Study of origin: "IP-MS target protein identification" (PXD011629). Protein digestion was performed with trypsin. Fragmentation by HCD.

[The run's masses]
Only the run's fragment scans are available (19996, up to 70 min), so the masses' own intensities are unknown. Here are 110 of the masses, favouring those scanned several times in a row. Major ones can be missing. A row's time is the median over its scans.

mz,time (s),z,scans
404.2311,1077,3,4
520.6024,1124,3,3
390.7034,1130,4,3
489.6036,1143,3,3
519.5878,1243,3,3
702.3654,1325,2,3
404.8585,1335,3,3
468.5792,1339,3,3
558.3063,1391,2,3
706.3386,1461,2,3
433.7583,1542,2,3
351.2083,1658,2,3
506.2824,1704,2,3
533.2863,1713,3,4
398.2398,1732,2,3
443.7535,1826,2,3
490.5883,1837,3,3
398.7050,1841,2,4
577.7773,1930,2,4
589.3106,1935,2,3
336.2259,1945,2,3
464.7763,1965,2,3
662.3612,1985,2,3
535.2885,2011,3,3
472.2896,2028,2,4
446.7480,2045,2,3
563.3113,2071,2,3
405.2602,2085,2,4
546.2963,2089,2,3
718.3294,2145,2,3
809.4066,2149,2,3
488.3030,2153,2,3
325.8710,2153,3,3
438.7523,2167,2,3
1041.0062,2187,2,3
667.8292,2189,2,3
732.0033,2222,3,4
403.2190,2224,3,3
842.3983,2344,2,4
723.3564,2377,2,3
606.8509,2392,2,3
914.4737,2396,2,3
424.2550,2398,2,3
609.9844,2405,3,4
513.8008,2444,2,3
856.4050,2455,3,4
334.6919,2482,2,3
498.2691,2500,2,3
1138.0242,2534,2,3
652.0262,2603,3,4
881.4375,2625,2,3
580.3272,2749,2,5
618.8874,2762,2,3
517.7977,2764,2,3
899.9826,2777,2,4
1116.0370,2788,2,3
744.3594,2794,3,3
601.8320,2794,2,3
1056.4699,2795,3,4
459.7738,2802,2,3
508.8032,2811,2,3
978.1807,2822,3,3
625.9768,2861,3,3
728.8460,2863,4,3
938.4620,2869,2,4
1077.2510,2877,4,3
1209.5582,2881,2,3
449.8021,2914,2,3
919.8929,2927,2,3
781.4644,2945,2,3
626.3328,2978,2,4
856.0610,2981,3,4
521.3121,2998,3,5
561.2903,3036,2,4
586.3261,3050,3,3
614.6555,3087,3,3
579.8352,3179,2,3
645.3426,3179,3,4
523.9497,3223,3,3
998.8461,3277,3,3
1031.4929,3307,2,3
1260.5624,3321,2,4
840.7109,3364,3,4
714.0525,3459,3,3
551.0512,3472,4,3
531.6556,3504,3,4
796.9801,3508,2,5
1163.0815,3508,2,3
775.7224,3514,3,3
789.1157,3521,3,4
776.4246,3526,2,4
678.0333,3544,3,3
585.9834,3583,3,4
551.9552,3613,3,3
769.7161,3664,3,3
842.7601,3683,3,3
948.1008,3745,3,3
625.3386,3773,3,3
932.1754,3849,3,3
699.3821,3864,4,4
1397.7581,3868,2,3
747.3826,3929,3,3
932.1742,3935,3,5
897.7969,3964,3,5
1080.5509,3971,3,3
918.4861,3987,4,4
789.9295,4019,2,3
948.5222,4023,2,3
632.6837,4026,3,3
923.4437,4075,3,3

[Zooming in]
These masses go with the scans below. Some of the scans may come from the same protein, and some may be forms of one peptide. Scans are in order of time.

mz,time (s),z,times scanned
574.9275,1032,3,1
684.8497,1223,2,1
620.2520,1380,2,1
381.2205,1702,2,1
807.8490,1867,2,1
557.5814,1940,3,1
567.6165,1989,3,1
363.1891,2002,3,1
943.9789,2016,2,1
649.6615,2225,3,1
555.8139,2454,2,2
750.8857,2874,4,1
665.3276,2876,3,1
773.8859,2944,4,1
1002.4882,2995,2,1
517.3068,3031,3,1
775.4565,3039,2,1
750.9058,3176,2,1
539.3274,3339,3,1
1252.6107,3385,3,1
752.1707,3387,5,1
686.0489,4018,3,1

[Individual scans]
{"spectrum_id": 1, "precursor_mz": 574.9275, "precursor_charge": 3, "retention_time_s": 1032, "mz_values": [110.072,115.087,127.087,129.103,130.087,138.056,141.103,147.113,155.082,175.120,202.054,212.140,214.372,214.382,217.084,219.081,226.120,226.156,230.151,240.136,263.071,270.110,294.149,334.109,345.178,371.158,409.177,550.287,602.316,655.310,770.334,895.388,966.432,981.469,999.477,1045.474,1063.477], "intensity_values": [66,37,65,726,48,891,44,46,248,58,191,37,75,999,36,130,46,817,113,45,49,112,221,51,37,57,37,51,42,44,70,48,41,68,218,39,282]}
Match: AM(ox)DTPKPAGGDEKDM(ox)K - 99%
From: Proliferation marker protein Ki-67 (MKI67, P46013, Homo sapiens)
Ions assigned:
147.11 → y1
294.15 → y2
409.18 → y3
895.39 → y8
966.43 → y9
1063.48 → y10
219.08 → b2
334.11 → b3
129.10 → y1-H2O
130.09 → y1-NH3
230.15 → y2-CH4SO
345.18 → y3-CH4SO
602.32 → y5-CH4SO
999.48 → y10-CH4SO
1045.47 → y10-H2O
155.08 → b2-CH4SO
270.11 → b3-CH4SO
371.16 → b4-CH4SO

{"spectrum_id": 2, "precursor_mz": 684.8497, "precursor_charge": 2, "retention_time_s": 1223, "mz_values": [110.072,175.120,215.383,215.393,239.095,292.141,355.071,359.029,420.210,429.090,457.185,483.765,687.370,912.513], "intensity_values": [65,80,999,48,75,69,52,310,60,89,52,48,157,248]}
Match: AM(ox)HTPKPAVSGEK - 90%
From: Proliferation marker protein Ki-67 (MKI67, P46013, Homo sapiens)
Ions assigned:
420.21 → y4
687.37 → y7
912.51 → y9
457.19 → b4
292.14 → b3-CH4SO
110.07 → imm. H

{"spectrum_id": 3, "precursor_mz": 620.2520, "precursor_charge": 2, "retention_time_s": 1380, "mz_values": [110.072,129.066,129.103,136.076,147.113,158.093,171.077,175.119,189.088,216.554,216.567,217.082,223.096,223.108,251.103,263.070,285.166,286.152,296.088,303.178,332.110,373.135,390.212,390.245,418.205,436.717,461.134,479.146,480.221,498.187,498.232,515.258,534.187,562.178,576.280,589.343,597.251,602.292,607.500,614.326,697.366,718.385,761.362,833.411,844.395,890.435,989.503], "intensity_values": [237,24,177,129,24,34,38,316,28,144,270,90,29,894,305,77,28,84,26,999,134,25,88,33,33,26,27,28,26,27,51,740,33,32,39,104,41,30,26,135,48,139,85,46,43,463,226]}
Match: TDDM(ox)M(ox)VPDQR - 99%
From: AT-rich interactive domain-containing protein 1B (ARID1B, Q8NFD5, Homo sapiens)
Ions assigned:
175.12 → y1
303.18 → y2
418.21 → y3
515.26 → y4
614.33 → y5
761.36 → y6
217.08 → b2
332.11 → b3
479.15 → b4
158.09 → y1-NH3
285.17 → y2-H2O
286.15 → y2-NH3
498.23 → y4-NH3
697.37 → y6-CH4SO
844.40 → y7-CH4SO
461.13 → b4-H2O
562.18 → b5-CH4SO
189.09 → a2
263.07 → int DM(ox)

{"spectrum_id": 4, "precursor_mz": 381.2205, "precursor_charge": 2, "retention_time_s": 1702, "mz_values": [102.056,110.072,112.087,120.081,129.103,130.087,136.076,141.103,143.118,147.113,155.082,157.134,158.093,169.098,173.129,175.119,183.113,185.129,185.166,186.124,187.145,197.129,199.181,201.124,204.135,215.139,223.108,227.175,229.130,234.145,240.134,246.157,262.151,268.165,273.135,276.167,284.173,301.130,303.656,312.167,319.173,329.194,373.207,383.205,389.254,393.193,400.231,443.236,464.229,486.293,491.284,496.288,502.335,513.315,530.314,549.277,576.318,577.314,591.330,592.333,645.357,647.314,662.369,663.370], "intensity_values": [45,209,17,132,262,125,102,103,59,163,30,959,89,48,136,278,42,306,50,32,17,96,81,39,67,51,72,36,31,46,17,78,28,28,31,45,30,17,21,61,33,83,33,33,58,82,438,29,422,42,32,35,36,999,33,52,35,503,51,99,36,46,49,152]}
Match: ALLAM(ox)AR - 99%
From: AT-rich interactive domain-containing protein 1B (ARID1B, Q8NFD5, Homo sapiens)
Ions assigned:
175.12 → y1
246.16 → y2
393.19 → y3
464.23 → y4
577.31 → y5
185.13 → b2
158.09 → y1-NH3
229.13 → y2-NH3
329.19 → y3-CH4SO
400.23 → y4-CH4SO
513.32 → y5-CH4SO
157.13 → a2
112.09 → imm. R-NH3

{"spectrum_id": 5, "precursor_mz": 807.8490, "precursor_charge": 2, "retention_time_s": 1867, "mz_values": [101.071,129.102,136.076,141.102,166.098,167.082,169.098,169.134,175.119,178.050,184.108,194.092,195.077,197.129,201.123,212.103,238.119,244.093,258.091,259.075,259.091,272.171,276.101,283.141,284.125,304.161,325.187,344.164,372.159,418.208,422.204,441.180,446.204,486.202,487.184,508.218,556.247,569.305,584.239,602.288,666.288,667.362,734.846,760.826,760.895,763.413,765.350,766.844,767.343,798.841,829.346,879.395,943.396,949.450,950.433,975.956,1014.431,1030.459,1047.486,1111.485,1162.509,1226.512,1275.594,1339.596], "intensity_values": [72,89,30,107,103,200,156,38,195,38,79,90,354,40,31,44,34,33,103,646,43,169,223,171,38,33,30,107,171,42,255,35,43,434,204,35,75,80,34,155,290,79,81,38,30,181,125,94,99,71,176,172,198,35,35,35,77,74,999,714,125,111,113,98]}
Match: QM(ox)LDPANYGTGM(ox)ER - 99%
From: Proliferation marker protein Ki-67 (MKI67, P46013, Homo sapiens)
Ions assigned:
175.12 → y1
304.16 → y2
508.22 → y4
666.29 → y6
829.35 → y7
943.40 → y8
1014.43 → y9
1111.49 → y10
556.25 → y10^2
1226.51 → y11
1339.60 → y12
276.10 → b2
602.29 → y6-CH4SO
765.35 → y7-CH4SO
879.40 → y8-CH4SO
950.43 → y9-CH4SO
1047.49 → y10-CH4SO
1162.51 → y11-CH4SO
1275.59 → y12-CH4SO
212.10 → b2-CH4SO
258.09 → b2-H2O
259.08 → b2-NH3
325.19 → b3-CH4SO
372.16 → b3-NH3
486.20 → b4-H2O
487.18 → b4-NH3
584.24 → b5-NH3
101.07 → a1
798.84 → p-H2O^2
141.10 → int PA-CO
169.10 → int PA
283.14 → int PAN
284.13 → int DPA
446.20 → int PANY
136.08 → imm. Y

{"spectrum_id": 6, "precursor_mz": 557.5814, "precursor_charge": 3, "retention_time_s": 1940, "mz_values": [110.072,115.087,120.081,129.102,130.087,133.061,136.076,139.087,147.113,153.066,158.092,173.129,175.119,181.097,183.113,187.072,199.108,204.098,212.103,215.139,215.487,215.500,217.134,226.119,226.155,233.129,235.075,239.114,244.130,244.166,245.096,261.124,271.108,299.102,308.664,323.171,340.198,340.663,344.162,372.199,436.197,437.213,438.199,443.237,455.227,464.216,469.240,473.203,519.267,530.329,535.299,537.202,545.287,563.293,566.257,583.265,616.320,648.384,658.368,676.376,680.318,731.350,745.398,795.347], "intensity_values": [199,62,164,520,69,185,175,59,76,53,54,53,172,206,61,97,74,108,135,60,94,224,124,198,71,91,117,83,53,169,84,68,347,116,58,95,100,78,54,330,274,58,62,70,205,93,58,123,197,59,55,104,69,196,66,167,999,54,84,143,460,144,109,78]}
Match: M(ox)PYEPNKDPFGGM(ox)R - 99%
From: AT-rich interactive domain-containing protein 1B (ARID1B, Q8NFD5, Homo sapiens)
Ions assigned:
175.12 → y1
436.20 → y4
583.27 → y5
680.32 → y6
340.66 → y6^2
795.35 → y7
245.10 → b2
537.20 → b4
158.09 → y1-NH3
153.07 → y2-NH3^2
372.20 → y4-CH4SO
519.27 → y5-CH4SO
616.32 → y6-CH4SO
308.66 → y6-CH4SO^2
731.35 → y7-CH4SO
181.10 → b2-CH4SO
344.16 → b3-CH4SO
473.20 → b4-CH4SO
340.20 → int PNK
455.23 → int PNKD
469.24 → int EPNK
120.08 → imm. F
136.08 → imm. Y

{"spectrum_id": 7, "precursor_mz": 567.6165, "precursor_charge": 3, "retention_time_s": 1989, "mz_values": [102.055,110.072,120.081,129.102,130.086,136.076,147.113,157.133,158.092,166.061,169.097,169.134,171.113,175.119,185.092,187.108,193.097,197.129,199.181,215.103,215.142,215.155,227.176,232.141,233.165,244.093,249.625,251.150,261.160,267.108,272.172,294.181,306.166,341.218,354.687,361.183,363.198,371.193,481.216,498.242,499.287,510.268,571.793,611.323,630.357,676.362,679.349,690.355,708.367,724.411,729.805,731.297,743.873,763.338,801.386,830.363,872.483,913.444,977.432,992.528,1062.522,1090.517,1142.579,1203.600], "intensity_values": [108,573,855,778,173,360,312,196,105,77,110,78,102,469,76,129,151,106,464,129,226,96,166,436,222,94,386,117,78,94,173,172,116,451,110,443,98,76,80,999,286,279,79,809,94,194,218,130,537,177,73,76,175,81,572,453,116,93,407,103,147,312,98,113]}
Match: VDENRSEFLLHEGR - 99%
From: AT-rich interactive domain-containing protein 1B (ARID1B, Q8NFD5, Homo sapiens)
Ions assigned:
175.12 → y1
232.14 → y2
361.18 → y3
498.24 → y4
249.63 → y4^2
611.32 → y5
306.17 → y5^2
724.41 → y6
679.35 → y11^2
743.87 → y12^2
801.39 → y13^2
215.10 → b2
830.36 → b7
977.43 → b8
1090.52 → b9
1203.60 → b10
158.09 → y1-NH3
481.22 → y4-NH3
187.11 → a2
1062.52 → a9
199.18 → int LL-CO
227.18 → int LL
233.17 → int FL-CO
244.09 → int EN
251.15 → int LH
261.16 → int FL
267.11 → int HE
102.06 → imm. E
110.07 → imm. H
120.08 → imm. F

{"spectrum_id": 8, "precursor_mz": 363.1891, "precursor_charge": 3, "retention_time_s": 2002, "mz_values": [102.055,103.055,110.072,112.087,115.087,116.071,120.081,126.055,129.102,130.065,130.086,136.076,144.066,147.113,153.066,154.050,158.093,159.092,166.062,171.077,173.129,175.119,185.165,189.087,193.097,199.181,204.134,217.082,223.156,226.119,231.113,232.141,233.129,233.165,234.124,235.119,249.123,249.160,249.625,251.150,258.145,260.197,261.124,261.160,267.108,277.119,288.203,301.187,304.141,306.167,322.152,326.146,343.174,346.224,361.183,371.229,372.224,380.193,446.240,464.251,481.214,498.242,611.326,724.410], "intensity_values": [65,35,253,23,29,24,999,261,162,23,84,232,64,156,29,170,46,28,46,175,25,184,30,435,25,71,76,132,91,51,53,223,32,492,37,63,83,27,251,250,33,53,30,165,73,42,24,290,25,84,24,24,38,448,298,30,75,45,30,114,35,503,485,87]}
Relative to scan 7, the neutral mass is about 613.28 Da lighter. Shared peaks include that scan's y1, y2, y3, y4, y4^2, y5, y5^2 and y6. Moved by the same mass: scan 7's b7 to 217.08 (b2 here).
Match: SEFLLHEGR - 99%
From: AT-rich interactive domain-containing protein 1B (ARID1B, Q8NFD5, Homo sapiens)
Ions assigned:
175.12 → y1
232.14 → y2
361.18 → y3
498.24 → y4
249.63 → y4^2
611.33 → y5
306.17 → y5^2
724.41 → y6
217.08 → b2
158.09 → y1-NH3
343.17 → y3-H2O
481.21 → y4-NH3
189.09 → a2
223.16 → int LH-CO
233.17 → int FL-CO
249.12 → int EF-CO
251.15 → int LH
261.16 → int FL
267.11 → int HE
277.12 → int EF
380.19 → int LHE
102.06 → imm. E
110.07 → imm. H
112.09 → imm. R-NH3
120.08 → imm. F

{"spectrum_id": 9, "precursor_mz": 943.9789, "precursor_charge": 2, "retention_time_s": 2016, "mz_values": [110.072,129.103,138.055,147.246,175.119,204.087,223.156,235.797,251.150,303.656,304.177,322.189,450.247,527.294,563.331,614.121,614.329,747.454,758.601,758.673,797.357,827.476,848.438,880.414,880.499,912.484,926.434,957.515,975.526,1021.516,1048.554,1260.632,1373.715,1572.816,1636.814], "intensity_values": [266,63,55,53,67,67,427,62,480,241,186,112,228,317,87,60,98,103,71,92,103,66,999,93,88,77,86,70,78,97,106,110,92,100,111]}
Match: HLAQLM(ox)ESIPHSPGPTR - 99%
From: Glutaminyl-peptide cyclotransferase-like protein (QPCTL, Q9NXS2, Homo sapiens)
Ions assigned:
175.12 → y1
527.29 → y5
614.33 → y6
848.44 → y8
1048.55 → y10
1636.81 → y15
251.15 → b2
322.19 → b3
450.25 → b4
563.33 → b5
926.43 → b8
1260.63 → y12-CH4SO
1373.72 → y13-CH4SO
1572.82 → y15-CH4SO
304.18 → b3-H2O
975.53 → b9-CH4SO
1021.52 → b9-H2O
223.16 → a2
110.07 → imm. H

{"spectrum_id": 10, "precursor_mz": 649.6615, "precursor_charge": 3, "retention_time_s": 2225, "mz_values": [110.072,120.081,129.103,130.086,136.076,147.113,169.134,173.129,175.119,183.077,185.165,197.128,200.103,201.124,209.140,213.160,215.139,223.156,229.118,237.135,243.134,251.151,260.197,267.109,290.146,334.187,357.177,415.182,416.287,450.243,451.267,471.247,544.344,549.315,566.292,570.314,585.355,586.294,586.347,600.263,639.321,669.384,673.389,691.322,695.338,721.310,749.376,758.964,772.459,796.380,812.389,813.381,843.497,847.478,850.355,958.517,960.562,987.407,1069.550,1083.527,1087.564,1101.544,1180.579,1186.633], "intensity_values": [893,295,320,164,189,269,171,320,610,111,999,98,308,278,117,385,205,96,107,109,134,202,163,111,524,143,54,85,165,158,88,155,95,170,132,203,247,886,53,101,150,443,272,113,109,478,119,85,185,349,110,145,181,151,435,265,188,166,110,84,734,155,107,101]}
Match: AQLHVQGLLHEAGSTDDR - 99%
From: Protein spinster homolog 1 (SPNS1, Q9H2V7, Homo sapiens)
Ions assigned:
175.12 → y1
290.15 → y2
721.31 → y7
850.36 → y8
987.41 → y9
749.38 → y14^2
200.10 → b2
450.24 → b4
549.32 → b5
847.48 → b8
960.56 → b9
691.32 → y13-NH3^2
183.08 → b2-NH3
110.07 → imm. H

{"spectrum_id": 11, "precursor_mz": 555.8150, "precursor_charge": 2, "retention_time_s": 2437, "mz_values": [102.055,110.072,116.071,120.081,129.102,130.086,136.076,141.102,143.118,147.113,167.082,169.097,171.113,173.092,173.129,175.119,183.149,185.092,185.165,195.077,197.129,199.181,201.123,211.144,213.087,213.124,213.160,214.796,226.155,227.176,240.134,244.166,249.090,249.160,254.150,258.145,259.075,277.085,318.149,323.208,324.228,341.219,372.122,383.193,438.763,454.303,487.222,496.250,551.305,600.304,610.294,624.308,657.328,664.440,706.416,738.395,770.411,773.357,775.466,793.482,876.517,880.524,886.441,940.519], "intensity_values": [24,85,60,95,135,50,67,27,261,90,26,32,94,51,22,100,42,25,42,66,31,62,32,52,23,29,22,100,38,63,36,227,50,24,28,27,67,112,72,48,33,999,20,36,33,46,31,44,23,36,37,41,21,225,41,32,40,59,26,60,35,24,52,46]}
Match: GLM(ox)EPLLPPK - 99%
From: Glutaminyl-peptide cyclotransferase-like protein (QPCTL, Q9NXS2, Homo sapiens)
Ions assigned:
147.11 → y1
244.17 → y2
341.22 → y3
454.30 → y4
664.44 → y6
793.48 → y7
940.52 → y8
171.11 → b2
318.15 → b3
657.33 → b6
770.41 → b7
129.10 → y1-H2O
130.09 → y1-NH3
226.16 → y2-H2O
323.21 → y3-H2O
775.47 → y7-H2O
876.52 → y8-CH4SO
254.15 → b3-CH4SO
383.19 → b4-CH4SO
706.42 → b7-CH4SO
143.12 → a2
183.15 → int PL-CO
199.18 → int LL-CO
211.14 → int PL
227.18 → int LL
249.09 → int M(ox)E-CO
259.08 → int M(ox)E-H2O
277.09 → int M(ox)E
324.23 → int PLL
487.22 → int LM(ox)EP
102.06 → imm. E

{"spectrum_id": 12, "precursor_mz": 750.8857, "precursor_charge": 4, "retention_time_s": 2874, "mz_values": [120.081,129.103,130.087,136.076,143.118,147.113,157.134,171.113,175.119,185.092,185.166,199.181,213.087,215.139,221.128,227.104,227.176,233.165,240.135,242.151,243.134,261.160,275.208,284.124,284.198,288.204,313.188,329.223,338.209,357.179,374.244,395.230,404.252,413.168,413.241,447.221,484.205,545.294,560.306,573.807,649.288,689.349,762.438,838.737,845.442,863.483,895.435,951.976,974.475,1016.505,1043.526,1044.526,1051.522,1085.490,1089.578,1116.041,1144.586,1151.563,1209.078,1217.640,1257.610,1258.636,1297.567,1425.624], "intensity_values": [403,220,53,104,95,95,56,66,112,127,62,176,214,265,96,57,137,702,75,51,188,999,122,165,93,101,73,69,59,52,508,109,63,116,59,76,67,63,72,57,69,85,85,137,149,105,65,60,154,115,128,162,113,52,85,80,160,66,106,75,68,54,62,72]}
Match: FLLLPDAEAQLDREGDAGPETSTAVEKK - 99%
From: Transmembrane protein 128 (TMEM128, Q5BJH2, Homo sapiens)
Ions assigned:
147.11 → y1
275.21 → y2
404.25 → y3
338.21 → y6^2
762.44 → y7
863.48 → y8
1089.58 → y10
545.29 → y10^2
573.81 → y11^2
1217.64 → y12
895.44 → y17^2
951.98 → y18^2
1051.52 → y20^2
1116.04 → y21^2
1151.56 → y22^2
1209.08 → y23^2
1257.61 → y24^2
838.74 → y24^3
261.16 → b2
374.24 → b3
129.10 → y1-H2O
130.09 → y1-NH3
233.17 → a2
143.12 → int AV-CO
171.11 → int AV
185.09 → int PD-CO
199.18 → int LL-CO
213.09 → int PD
227.10 → int PE
227.18 → int LL
242.15 → int QL
284.12 → int PDA
313.19 → int AQL
357.18 → int QLD
413.17 → int PDAE
484.21 → int PDAEA
120.08 → imm. F

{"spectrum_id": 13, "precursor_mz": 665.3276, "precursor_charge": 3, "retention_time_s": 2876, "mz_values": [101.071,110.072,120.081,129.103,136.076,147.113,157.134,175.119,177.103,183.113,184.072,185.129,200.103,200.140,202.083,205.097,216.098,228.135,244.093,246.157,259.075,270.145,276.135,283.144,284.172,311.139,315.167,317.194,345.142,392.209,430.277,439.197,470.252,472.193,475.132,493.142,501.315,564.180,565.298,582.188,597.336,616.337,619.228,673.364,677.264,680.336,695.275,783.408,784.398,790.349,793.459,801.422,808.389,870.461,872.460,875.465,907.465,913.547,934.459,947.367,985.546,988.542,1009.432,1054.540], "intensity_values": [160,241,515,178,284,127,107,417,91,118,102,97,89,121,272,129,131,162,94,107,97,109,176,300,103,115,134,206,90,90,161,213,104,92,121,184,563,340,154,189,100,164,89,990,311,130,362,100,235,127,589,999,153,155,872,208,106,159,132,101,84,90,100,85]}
Match: EM(ox)SM(ox)ALLSNLAQGDALAAR - 99%
From: AT-rich interactive domain-containing protein 1B (ARID1B, Q8NFD5, Homo sapiens)
Ions assigned:
175.12 → y1
246.16 → y2
317.19 → y3
430.28 → y4
501.32 → y5
616.34 → y6
673.36 → y7
801.42 → y8
872.46 → y9
985.55 → y10
582.19 → b5
695.28 → b6
1009.43 → b9
783.41 → y8-H2O
784.40 → y8-NH3
392.21 → y8-H2O^2
259.08 → b2-H2O
493.14 → b4-H2O
564.18 → b5-H2O
677.26 → b6-H2O
790.35 → b7-H2O
157.13 → int AL-CO
184.07 → int SN-H2O
185.13 → int AL
200.10 → int AQ
200.14 → int NL-CO
202.08 → int SN
228.14 → int NL
244.09 → int GDA
315.17 → int LSN
101.07 → imm. Q
Probable second peptide in the scan: GFAFVQYVNER [z=2] - b2 205.10, b3 276.14, y5 680.34, y7 907.47, y8 1054.54

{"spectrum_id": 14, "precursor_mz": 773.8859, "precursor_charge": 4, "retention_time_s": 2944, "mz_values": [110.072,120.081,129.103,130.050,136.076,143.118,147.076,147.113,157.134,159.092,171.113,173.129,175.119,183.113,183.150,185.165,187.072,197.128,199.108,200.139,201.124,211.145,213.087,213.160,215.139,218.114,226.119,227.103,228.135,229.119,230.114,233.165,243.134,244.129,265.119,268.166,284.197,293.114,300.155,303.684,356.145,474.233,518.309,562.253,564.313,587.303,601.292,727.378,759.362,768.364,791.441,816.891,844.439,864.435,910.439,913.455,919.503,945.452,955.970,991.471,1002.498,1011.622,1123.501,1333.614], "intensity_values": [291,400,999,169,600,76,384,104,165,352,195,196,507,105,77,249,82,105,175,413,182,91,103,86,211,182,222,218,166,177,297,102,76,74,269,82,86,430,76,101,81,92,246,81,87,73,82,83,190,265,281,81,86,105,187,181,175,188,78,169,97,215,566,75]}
Match: LDKETTGVM(ox)VLAWDKDM(ox)AHQVQELFR - 90%
From: Pseudouridylate synthase RPUSD4, mitochondrial (RPUSD4, Q96CM3, Homo sapiens)
Ions assigned:
175.12 → y1
564.31 → y4
791.44 → y6
919.50 → y7
816.89 → y13^2
945.45 → y15^2
229.12 → b2
587.30 → b5
844.44 → b8
991.47 → b9
913.46 → y15-CH4SO^2
201.12 → a2
284.20 → int VLA
110.07 → imm. H
120.08 → imm. F
159.09 → imm. W

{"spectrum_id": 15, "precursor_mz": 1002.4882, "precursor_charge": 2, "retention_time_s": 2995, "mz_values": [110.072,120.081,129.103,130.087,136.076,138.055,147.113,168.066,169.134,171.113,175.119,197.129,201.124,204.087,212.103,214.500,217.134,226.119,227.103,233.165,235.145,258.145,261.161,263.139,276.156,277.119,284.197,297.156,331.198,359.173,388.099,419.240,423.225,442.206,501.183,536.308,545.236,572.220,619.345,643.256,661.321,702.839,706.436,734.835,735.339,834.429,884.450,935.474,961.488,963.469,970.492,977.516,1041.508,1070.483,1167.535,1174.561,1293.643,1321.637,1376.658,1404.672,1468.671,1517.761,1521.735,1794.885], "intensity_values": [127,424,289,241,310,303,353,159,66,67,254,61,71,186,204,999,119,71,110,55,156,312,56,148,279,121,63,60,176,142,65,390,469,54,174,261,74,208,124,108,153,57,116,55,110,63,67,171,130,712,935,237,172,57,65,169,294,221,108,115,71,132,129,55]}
Match: YVRPGGGFEPNFM(ox)LFEK - 99%
From: Glutathione peroxidase 1 (GPX1, P07203, Homo sapiens)
Ions assigned:
147.11 → y1
276.16 → y2
423.23 → y3
536.31 → y4
1041.51 → y8
263.14 → b2
419.24 → b3
834.43 → b8
963.47 → b9
1174.56 → b11
1321.64 → b12
661.32 → b12^2
1468.67 → b13
734.84 → b13^2
129.10 → y1-H2O
130.09 → y1-NH3
258.15 → y2-H2O
619.35 → y5-CH4SO
977.52 → y8-CH4SO
1521.74 → y14-CH4SO
1404.67 → b13-CH4SO
1517.76 → b14-CH4SO
235.15 → a2
935.47 → a9
1293.64 → a12
970.49 → p-CH4SO^2
212.10 → int PN
227.10 → int EP
233.17 → int LF-CO
261.16 → int LF
277.12 → int FE
359.17 → int PNF
545.24 → int PGGGFE
120.08 → imm. F
136.08 → imm. Y

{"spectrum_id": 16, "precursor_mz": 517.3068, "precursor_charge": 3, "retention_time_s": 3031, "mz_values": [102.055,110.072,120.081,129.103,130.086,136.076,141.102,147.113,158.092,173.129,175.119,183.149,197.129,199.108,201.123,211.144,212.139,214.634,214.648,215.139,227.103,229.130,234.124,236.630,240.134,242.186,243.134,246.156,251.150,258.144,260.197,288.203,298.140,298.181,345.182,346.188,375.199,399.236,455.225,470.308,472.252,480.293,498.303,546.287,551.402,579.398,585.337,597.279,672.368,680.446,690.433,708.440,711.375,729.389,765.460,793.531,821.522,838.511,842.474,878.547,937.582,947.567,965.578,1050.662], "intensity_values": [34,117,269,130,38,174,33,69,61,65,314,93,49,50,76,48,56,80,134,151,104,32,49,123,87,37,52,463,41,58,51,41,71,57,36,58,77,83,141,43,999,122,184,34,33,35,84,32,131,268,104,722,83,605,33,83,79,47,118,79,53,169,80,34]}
Match: ELRVPLIGSLPEAR - 99%
From: Glutaminyl-peptide cyclotransferase-like protein (QPCTL, Q9NXS2, Homo sapiens)
Ions assigned:
175.12 → y1
246.16 → y2
375.20 → y3
472.25 → y4
236.63 → y4^2
585.34 → y5
672.37 → y6
729.39 → y7
842.47 → y8
243.13 → b2
399.24 → b3
498.30 → b4
298.18 → b5^2
708.44 → b6
821.52 → b7
878.55 → b8
965.58 → b9
158.09 → y1-NH3
229.13 → y2-NH3
455.23 → y4-NH3
711.38 → y7-H2O
480.29 → b4-H2O
690.43 → b6-H2O
947.57 → b9-H2O
102.06 → a1
215.14 → a2
470.31 → a4
680.45 → a6
793.53 → a7
937.58 → a9
173.13 → int SL-CO
183.15 → int PL-CO
197.13 → int VP
199.11 → int PE-CO
201.12 → int SL
211.14 → int PL
227.10 → int PE
240.13 → int IGS-H2O
258.14 → int IGS
298.14 → int PEA

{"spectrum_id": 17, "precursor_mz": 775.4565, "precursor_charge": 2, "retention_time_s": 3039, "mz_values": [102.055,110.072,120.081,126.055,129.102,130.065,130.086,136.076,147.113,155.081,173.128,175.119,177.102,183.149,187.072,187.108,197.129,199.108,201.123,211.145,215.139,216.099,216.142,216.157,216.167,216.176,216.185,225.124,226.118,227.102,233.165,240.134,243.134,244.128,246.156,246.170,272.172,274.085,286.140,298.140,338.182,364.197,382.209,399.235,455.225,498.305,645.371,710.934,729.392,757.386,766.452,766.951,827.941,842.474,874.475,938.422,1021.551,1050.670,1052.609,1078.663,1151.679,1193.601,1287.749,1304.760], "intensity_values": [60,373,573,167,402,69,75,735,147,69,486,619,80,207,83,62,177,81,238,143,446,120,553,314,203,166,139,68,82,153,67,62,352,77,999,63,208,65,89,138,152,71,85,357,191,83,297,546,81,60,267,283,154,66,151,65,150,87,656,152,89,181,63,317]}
The same neutral mass as scan 16, in a different charge state and at about the same time. Shared peaks include that scan's b2, b3, b4, y1, y2, y7 and y8.
Match: ELRVPLIGSLPEAR - 99%
From: Glutaminyl-peptide cyclotransferase-like protein (QPCTL, Q9NXS2, Homo sapiens)
Ions assigned:
175.12 → y1
246.16 → y2
729.39 → y7
842.47 → y8
1052.61 → y10
1151.68 → y11
710.93 → y13^2
243.13 → b2
399.24 → b3
498.31 → b4
1078.66 → b10
1304.76 → b12
455.23 → y4-NH3
225.12 → b2-H2O
382.21 → b3-NH3
102.06 → a1
215.14 → a2
1050.67 → a10
766.45 → p-H2O^2
766.95 → p-NH3^2
173.13 → int SL-CO
183.15 → int PL-CO
197.13 → int VP
199.11 → int PE-CO
201.12 → int SL
211.15 → int PL
227.10 → int PE
298.14 → int PEA

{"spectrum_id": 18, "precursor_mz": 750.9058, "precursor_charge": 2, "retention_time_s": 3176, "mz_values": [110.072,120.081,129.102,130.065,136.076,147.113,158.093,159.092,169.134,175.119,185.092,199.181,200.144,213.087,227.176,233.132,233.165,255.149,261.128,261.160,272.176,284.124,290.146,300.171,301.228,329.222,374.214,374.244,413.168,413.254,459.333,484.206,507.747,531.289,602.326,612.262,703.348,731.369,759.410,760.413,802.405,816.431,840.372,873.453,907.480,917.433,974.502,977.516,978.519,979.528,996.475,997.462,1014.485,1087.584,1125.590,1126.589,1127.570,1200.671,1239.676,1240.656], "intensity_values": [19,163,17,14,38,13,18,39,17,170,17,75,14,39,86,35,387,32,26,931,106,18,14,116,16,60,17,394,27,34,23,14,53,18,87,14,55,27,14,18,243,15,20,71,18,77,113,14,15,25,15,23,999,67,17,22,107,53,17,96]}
Against scan 12, the neutral mass is about 1499.72 Da lighter. Recurring here: that scan's b2 and b3. Shifted by that mass, divided by the ion's charge: that scan's y24^2 to 507.75 (y9^2 here).
Match: FLLLPDAEAQLDR - 99%
From: Transmembrane protein 128 (TMEM128, Q5BJH2, Homo sapiens)
Ions assigned:
175.12 → y1
290.15 → y2
531.29 → y4
602.33 → y5
731.37 → y6
802.41 → y7
917.43 → y8
1014.49 → y9
507.75 → y9^2
1127.57 → y10
1240.66 → y11
261.16 → b2
374.24 → b3
158.09 → y1-NH3
996.48 → y9-H2O
997.46 → y9-NH3
233.17 → a2
185.09 → int PD-CO
199.18 → int LL-CO
213.09 → int PD
227.18 → int LL
284.12 → int PDA
413.17 → int PDAE
484.21 → int PDAEA
612.26 → int PDAEAQ
120.08 → imm. F

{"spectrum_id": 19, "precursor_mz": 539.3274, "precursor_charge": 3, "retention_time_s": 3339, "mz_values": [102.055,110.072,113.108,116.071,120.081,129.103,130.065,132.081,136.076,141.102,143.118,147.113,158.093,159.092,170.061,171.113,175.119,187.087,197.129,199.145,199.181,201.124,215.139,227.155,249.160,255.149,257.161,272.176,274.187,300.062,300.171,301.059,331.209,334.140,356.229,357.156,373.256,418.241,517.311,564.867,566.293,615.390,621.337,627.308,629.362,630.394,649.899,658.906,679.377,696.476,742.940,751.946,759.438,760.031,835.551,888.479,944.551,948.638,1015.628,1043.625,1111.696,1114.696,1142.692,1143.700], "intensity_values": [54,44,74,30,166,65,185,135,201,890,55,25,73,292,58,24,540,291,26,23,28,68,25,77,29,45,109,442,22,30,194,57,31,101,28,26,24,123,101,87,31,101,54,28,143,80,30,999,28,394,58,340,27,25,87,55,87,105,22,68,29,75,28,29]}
Match: LWSTYLRPLLVVR - 99%
From: Glutaminyl-peptide cyclotransferase-like protein (QPCTL, Q9NXS2, Homo sapiens)
Ions assigned:
175.12 → y1
274.19 → y2
373.26 → y3
696.48 → y6
564.87 → y9^2
615.39 → y10^2
658.91 → y11^2
751.95 → y12^2
300.17 → b2
158.09 → y1-NH3
257.16 → y2-NH3
356.23 → y3-NH3
835.55 → y7-NH3
948.64 → y8-NH3
1111.70 → y9-NH3
649.90 → y11-H2O^2
742.94 → y12-H2O^2
272.18 → a2
199.15 → int VV
136.08 → imm. Y
159.09 → imm. W

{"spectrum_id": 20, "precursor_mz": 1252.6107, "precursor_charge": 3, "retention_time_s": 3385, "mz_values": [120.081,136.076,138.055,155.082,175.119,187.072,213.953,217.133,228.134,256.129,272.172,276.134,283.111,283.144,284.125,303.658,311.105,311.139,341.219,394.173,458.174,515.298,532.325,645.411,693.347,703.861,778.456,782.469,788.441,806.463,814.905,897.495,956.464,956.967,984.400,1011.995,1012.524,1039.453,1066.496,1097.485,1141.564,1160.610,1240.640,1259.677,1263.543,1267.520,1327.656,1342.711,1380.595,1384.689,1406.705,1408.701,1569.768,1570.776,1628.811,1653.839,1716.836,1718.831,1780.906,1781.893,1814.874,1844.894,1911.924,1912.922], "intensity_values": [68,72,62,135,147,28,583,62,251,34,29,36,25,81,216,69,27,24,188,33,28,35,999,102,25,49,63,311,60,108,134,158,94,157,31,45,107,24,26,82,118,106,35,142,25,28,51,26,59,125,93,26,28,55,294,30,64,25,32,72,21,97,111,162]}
Match: LNLLQSHPQEVM(ox)YFQPGEPFGSVEDDHIPFLR - 99%
From: Glutaminyl-peptide cyclotransferase-like protein (QPCTL, Q9NXS2, Homo sapiens)
Ions assigned:
175.12 → y1
532.33 → y4
645.41 → y5
782.47 → y6
897.50 → y7
1012.52 → y8
1141.56 → y9
1240.64 → y10
1327.66 → y11
1384.69 → y12
1628.81 → y14
814.91 → y14^2
1814.87 → y16
1911.92 → y17
956.46 → y17^2
228.13 → b2
341.22 → b3
1160.61 → b10
1259.68 → b11
1406.71 → b12
703.86 → b12^2
1569.77 → b13
1716.84 → b14
1844.89 → b15
515.30 → y4-NH3
788.44 → b7-H2O
1342.71 → b12-CH4SO
1780.91 → b15-CH4SO
155.08 → int PG
187.07 → int GE
276.13 → int FQ
283.11 → int M(ox)Y-CO
283.14 → int YF-CO
284.13 → int PGE
311.11 → int M(ox)Y
311.14 → int YF
458.17 → int M(ox)YF
120.08 → imm. F
136.08 → imm. Y
956.97 → y17^2 M+1
1912.92 → y17 M+1

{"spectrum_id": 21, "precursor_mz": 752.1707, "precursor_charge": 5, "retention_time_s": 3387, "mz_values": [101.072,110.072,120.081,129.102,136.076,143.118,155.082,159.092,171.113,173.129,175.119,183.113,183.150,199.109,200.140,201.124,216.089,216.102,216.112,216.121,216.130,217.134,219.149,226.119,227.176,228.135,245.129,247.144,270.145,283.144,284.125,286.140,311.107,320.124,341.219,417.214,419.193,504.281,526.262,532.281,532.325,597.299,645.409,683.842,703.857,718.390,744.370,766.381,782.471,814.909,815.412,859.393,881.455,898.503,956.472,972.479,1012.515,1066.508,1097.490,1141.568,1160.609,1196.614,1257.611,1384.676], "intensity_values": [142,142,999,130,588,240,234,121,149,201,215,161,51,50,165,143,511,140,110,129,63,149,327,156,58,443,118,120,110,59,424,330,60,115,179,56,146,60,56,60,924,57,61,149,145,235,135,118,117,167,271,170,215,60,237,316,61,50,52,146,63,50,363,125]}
Match: LNLLQSHPQEVM(ox)YFQPGEPFGSVEDDHIPFLR via the M+1 peak - 90%
From: Glutaminyl-peptide cyclotransferase-like protein (QPCTL, Q9NXS2, Homo sapiens)
Ions assigned:
175.12 → y1
532.33 → y4
645.41 → y5
782.47 → y6
1012.52 → y8
1141.57 → y9
1384.68 → y12
766.38 → y13^2
814.91 → y14^2
956.47 → y17^2
228.14 → b2
341.22 → b3
1160.61 → b10
703.86 → b12^2
683.84 → y12-H2O^2
200.14 → a2
155.08 → int PG
217.13 → int PF-CO
226.12 → int PQ
227.18 → int LL
245.13 → int PF
284.13 → int PGE
311.11 → int M(ox)Y
101.07 → imm. Q
110.07 → imm. H
120.08 → imm. F
136.08 → imm. Y
815.41 → y14^2 M+1

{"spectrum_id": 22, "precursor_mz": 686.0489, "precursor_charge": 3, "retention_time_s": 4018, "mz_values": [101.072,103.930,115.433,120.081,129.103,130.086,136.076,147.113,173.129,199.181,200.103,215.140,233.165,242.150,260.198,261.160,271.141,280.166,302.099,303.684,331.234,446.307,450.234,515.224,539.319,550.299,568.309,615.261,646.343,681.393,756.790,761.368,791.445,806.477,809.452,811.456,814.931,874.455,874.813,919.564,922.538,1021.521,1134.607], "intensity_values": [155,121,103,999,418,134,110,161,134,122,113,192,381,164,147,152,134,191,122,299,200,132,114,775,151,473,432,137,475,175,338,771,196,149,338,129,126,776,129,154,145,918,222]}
Match: QAAPVTLQLLFLDGEEALK - 99%
From: Glutaminyl-peptide cyclotransferase-like protein (QPCTL, Q9NXS2, Homo sapiens)
Ions assigned:
147.11 → y1
260.20 → y2
331.23 → y3
646.34 → y6
761.37 → y7
874.46 → y8
1021.52 → y9
1134.61 → y10
200.10 → b2
271.14 → b3
568.31 → b6
681.39 → b7
809.45 → b8
922.54 → b9
129.10 → y1-H2O
130.09 → y1-NH3
450.23 → b5-NH3
550.30 → b6-H2O
791.45 → b8-H2O
101.07 → a1
215.14 → int TL
233.17 → int LF-CO
242.15 → int LQ
261.16 → int LF
302.10 → int DGE
539.32 → int PVTLQ
120.08 → imm. F

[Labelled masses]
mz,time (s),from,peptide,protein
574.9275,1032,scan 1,AM(ox)DTPKPAGGDEKDM(ox)K,MKI67
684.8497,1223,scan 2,AM(ox)HTPKPAVSGEK,MKI67
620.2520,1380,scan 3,TDDM(ox)M(ox)VPDQR,ARID1B
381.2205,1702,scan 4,ALLAM(ox)AR,ARID1B
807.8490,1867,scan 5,QM(ox)LDPANYGTGM(ox)ER,MKI67
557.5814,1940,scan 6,M(ox)PYEPNKDPFGGM(ox)R,ARID1B
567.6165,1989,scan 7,VDENRSEFLLHEGR,ARID1B
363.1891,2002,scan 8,SEFLLHEGR,ARID1B
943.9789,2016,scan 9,HLAQLM(ox)ESIPHSPGPTR,QPCTL
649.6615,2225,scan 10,AQLHVQGLLHEAGSTDDR,SPNS1
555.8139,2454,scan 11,GLM(ox)EPLLPPK,QPCTL
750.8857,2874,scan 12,FLLLPDAEAQLDREGDAGPETSTAVEKK,TMEM128
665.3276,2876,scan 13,EM(ox)SM(ox)ALLSNLAQGDALAAR,ARID1B
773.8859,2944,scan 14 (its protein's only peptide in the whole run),LDKETTGVM(ox)VLAWDKDM(ox)AHQVQELFR,RPUSD4 (rests on one peptide)
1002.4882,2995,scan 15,YVRPGGGFEPNFM(ox)LFEK,GPX1
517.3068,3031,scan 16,ELRVPLIGSLPEAR,QPCTL
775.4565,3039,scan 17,ELRVPLIGSLPEAR,QPCTL
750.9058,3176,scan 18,FLLLPDAEAQLDR,TMEM128
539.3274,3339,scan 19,LWSTYLRPLLVVR,QPCTL
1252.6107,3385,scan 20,LNLLQSHPQEVM(ox)YFQPGEPFGSVEDDHIPFLR,QPCTL
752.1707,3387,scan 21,LNLLQSHPQEVM(ox)YFQPGEPFGSVEDDHIPFLR via the M+1 peak,QPCTL
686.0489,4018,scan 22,QAAPVTLQLLFLDGEEALK,QPCTL

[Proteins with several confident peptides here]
- Scans 1, 2 and 5: 3 peptides of Proliferation marker protein Ki-67 (MKI67, P46013, Homo sapiens). These scans cover residues 1537-1549, 2048-2061 and 2265-2280 of its 3256 residues.
- Scans 3, 4, 6, 7, 8 and 13: 6 peptides of AT-rich interactive domain-containing protein 1B (ARID1B, Q8NFD5, Homo sapiens). These scans cover residues 1343-1356, 1566-1575, 2199-2217 and 2271-2291 of its 2319 residues.
- Scans 9, 11, 16, 17, 19, 20, 21 and 22: 6 peptides of Glutaminyl-peptide cyclotransferase-like protein (QPCTL, Q9NXS2, Homo sapiens). These scans cover residues 17-26, 67-80, 93-105, 211-229, 242-258 and 302-333 of its 382 residues.
- Scans 12 and 18: 2 peptides of Transmembrane protein 128 (TMEM128, Q5BJH2, Homo sapiens). These scans cover residues 14-41 of its 165 residues.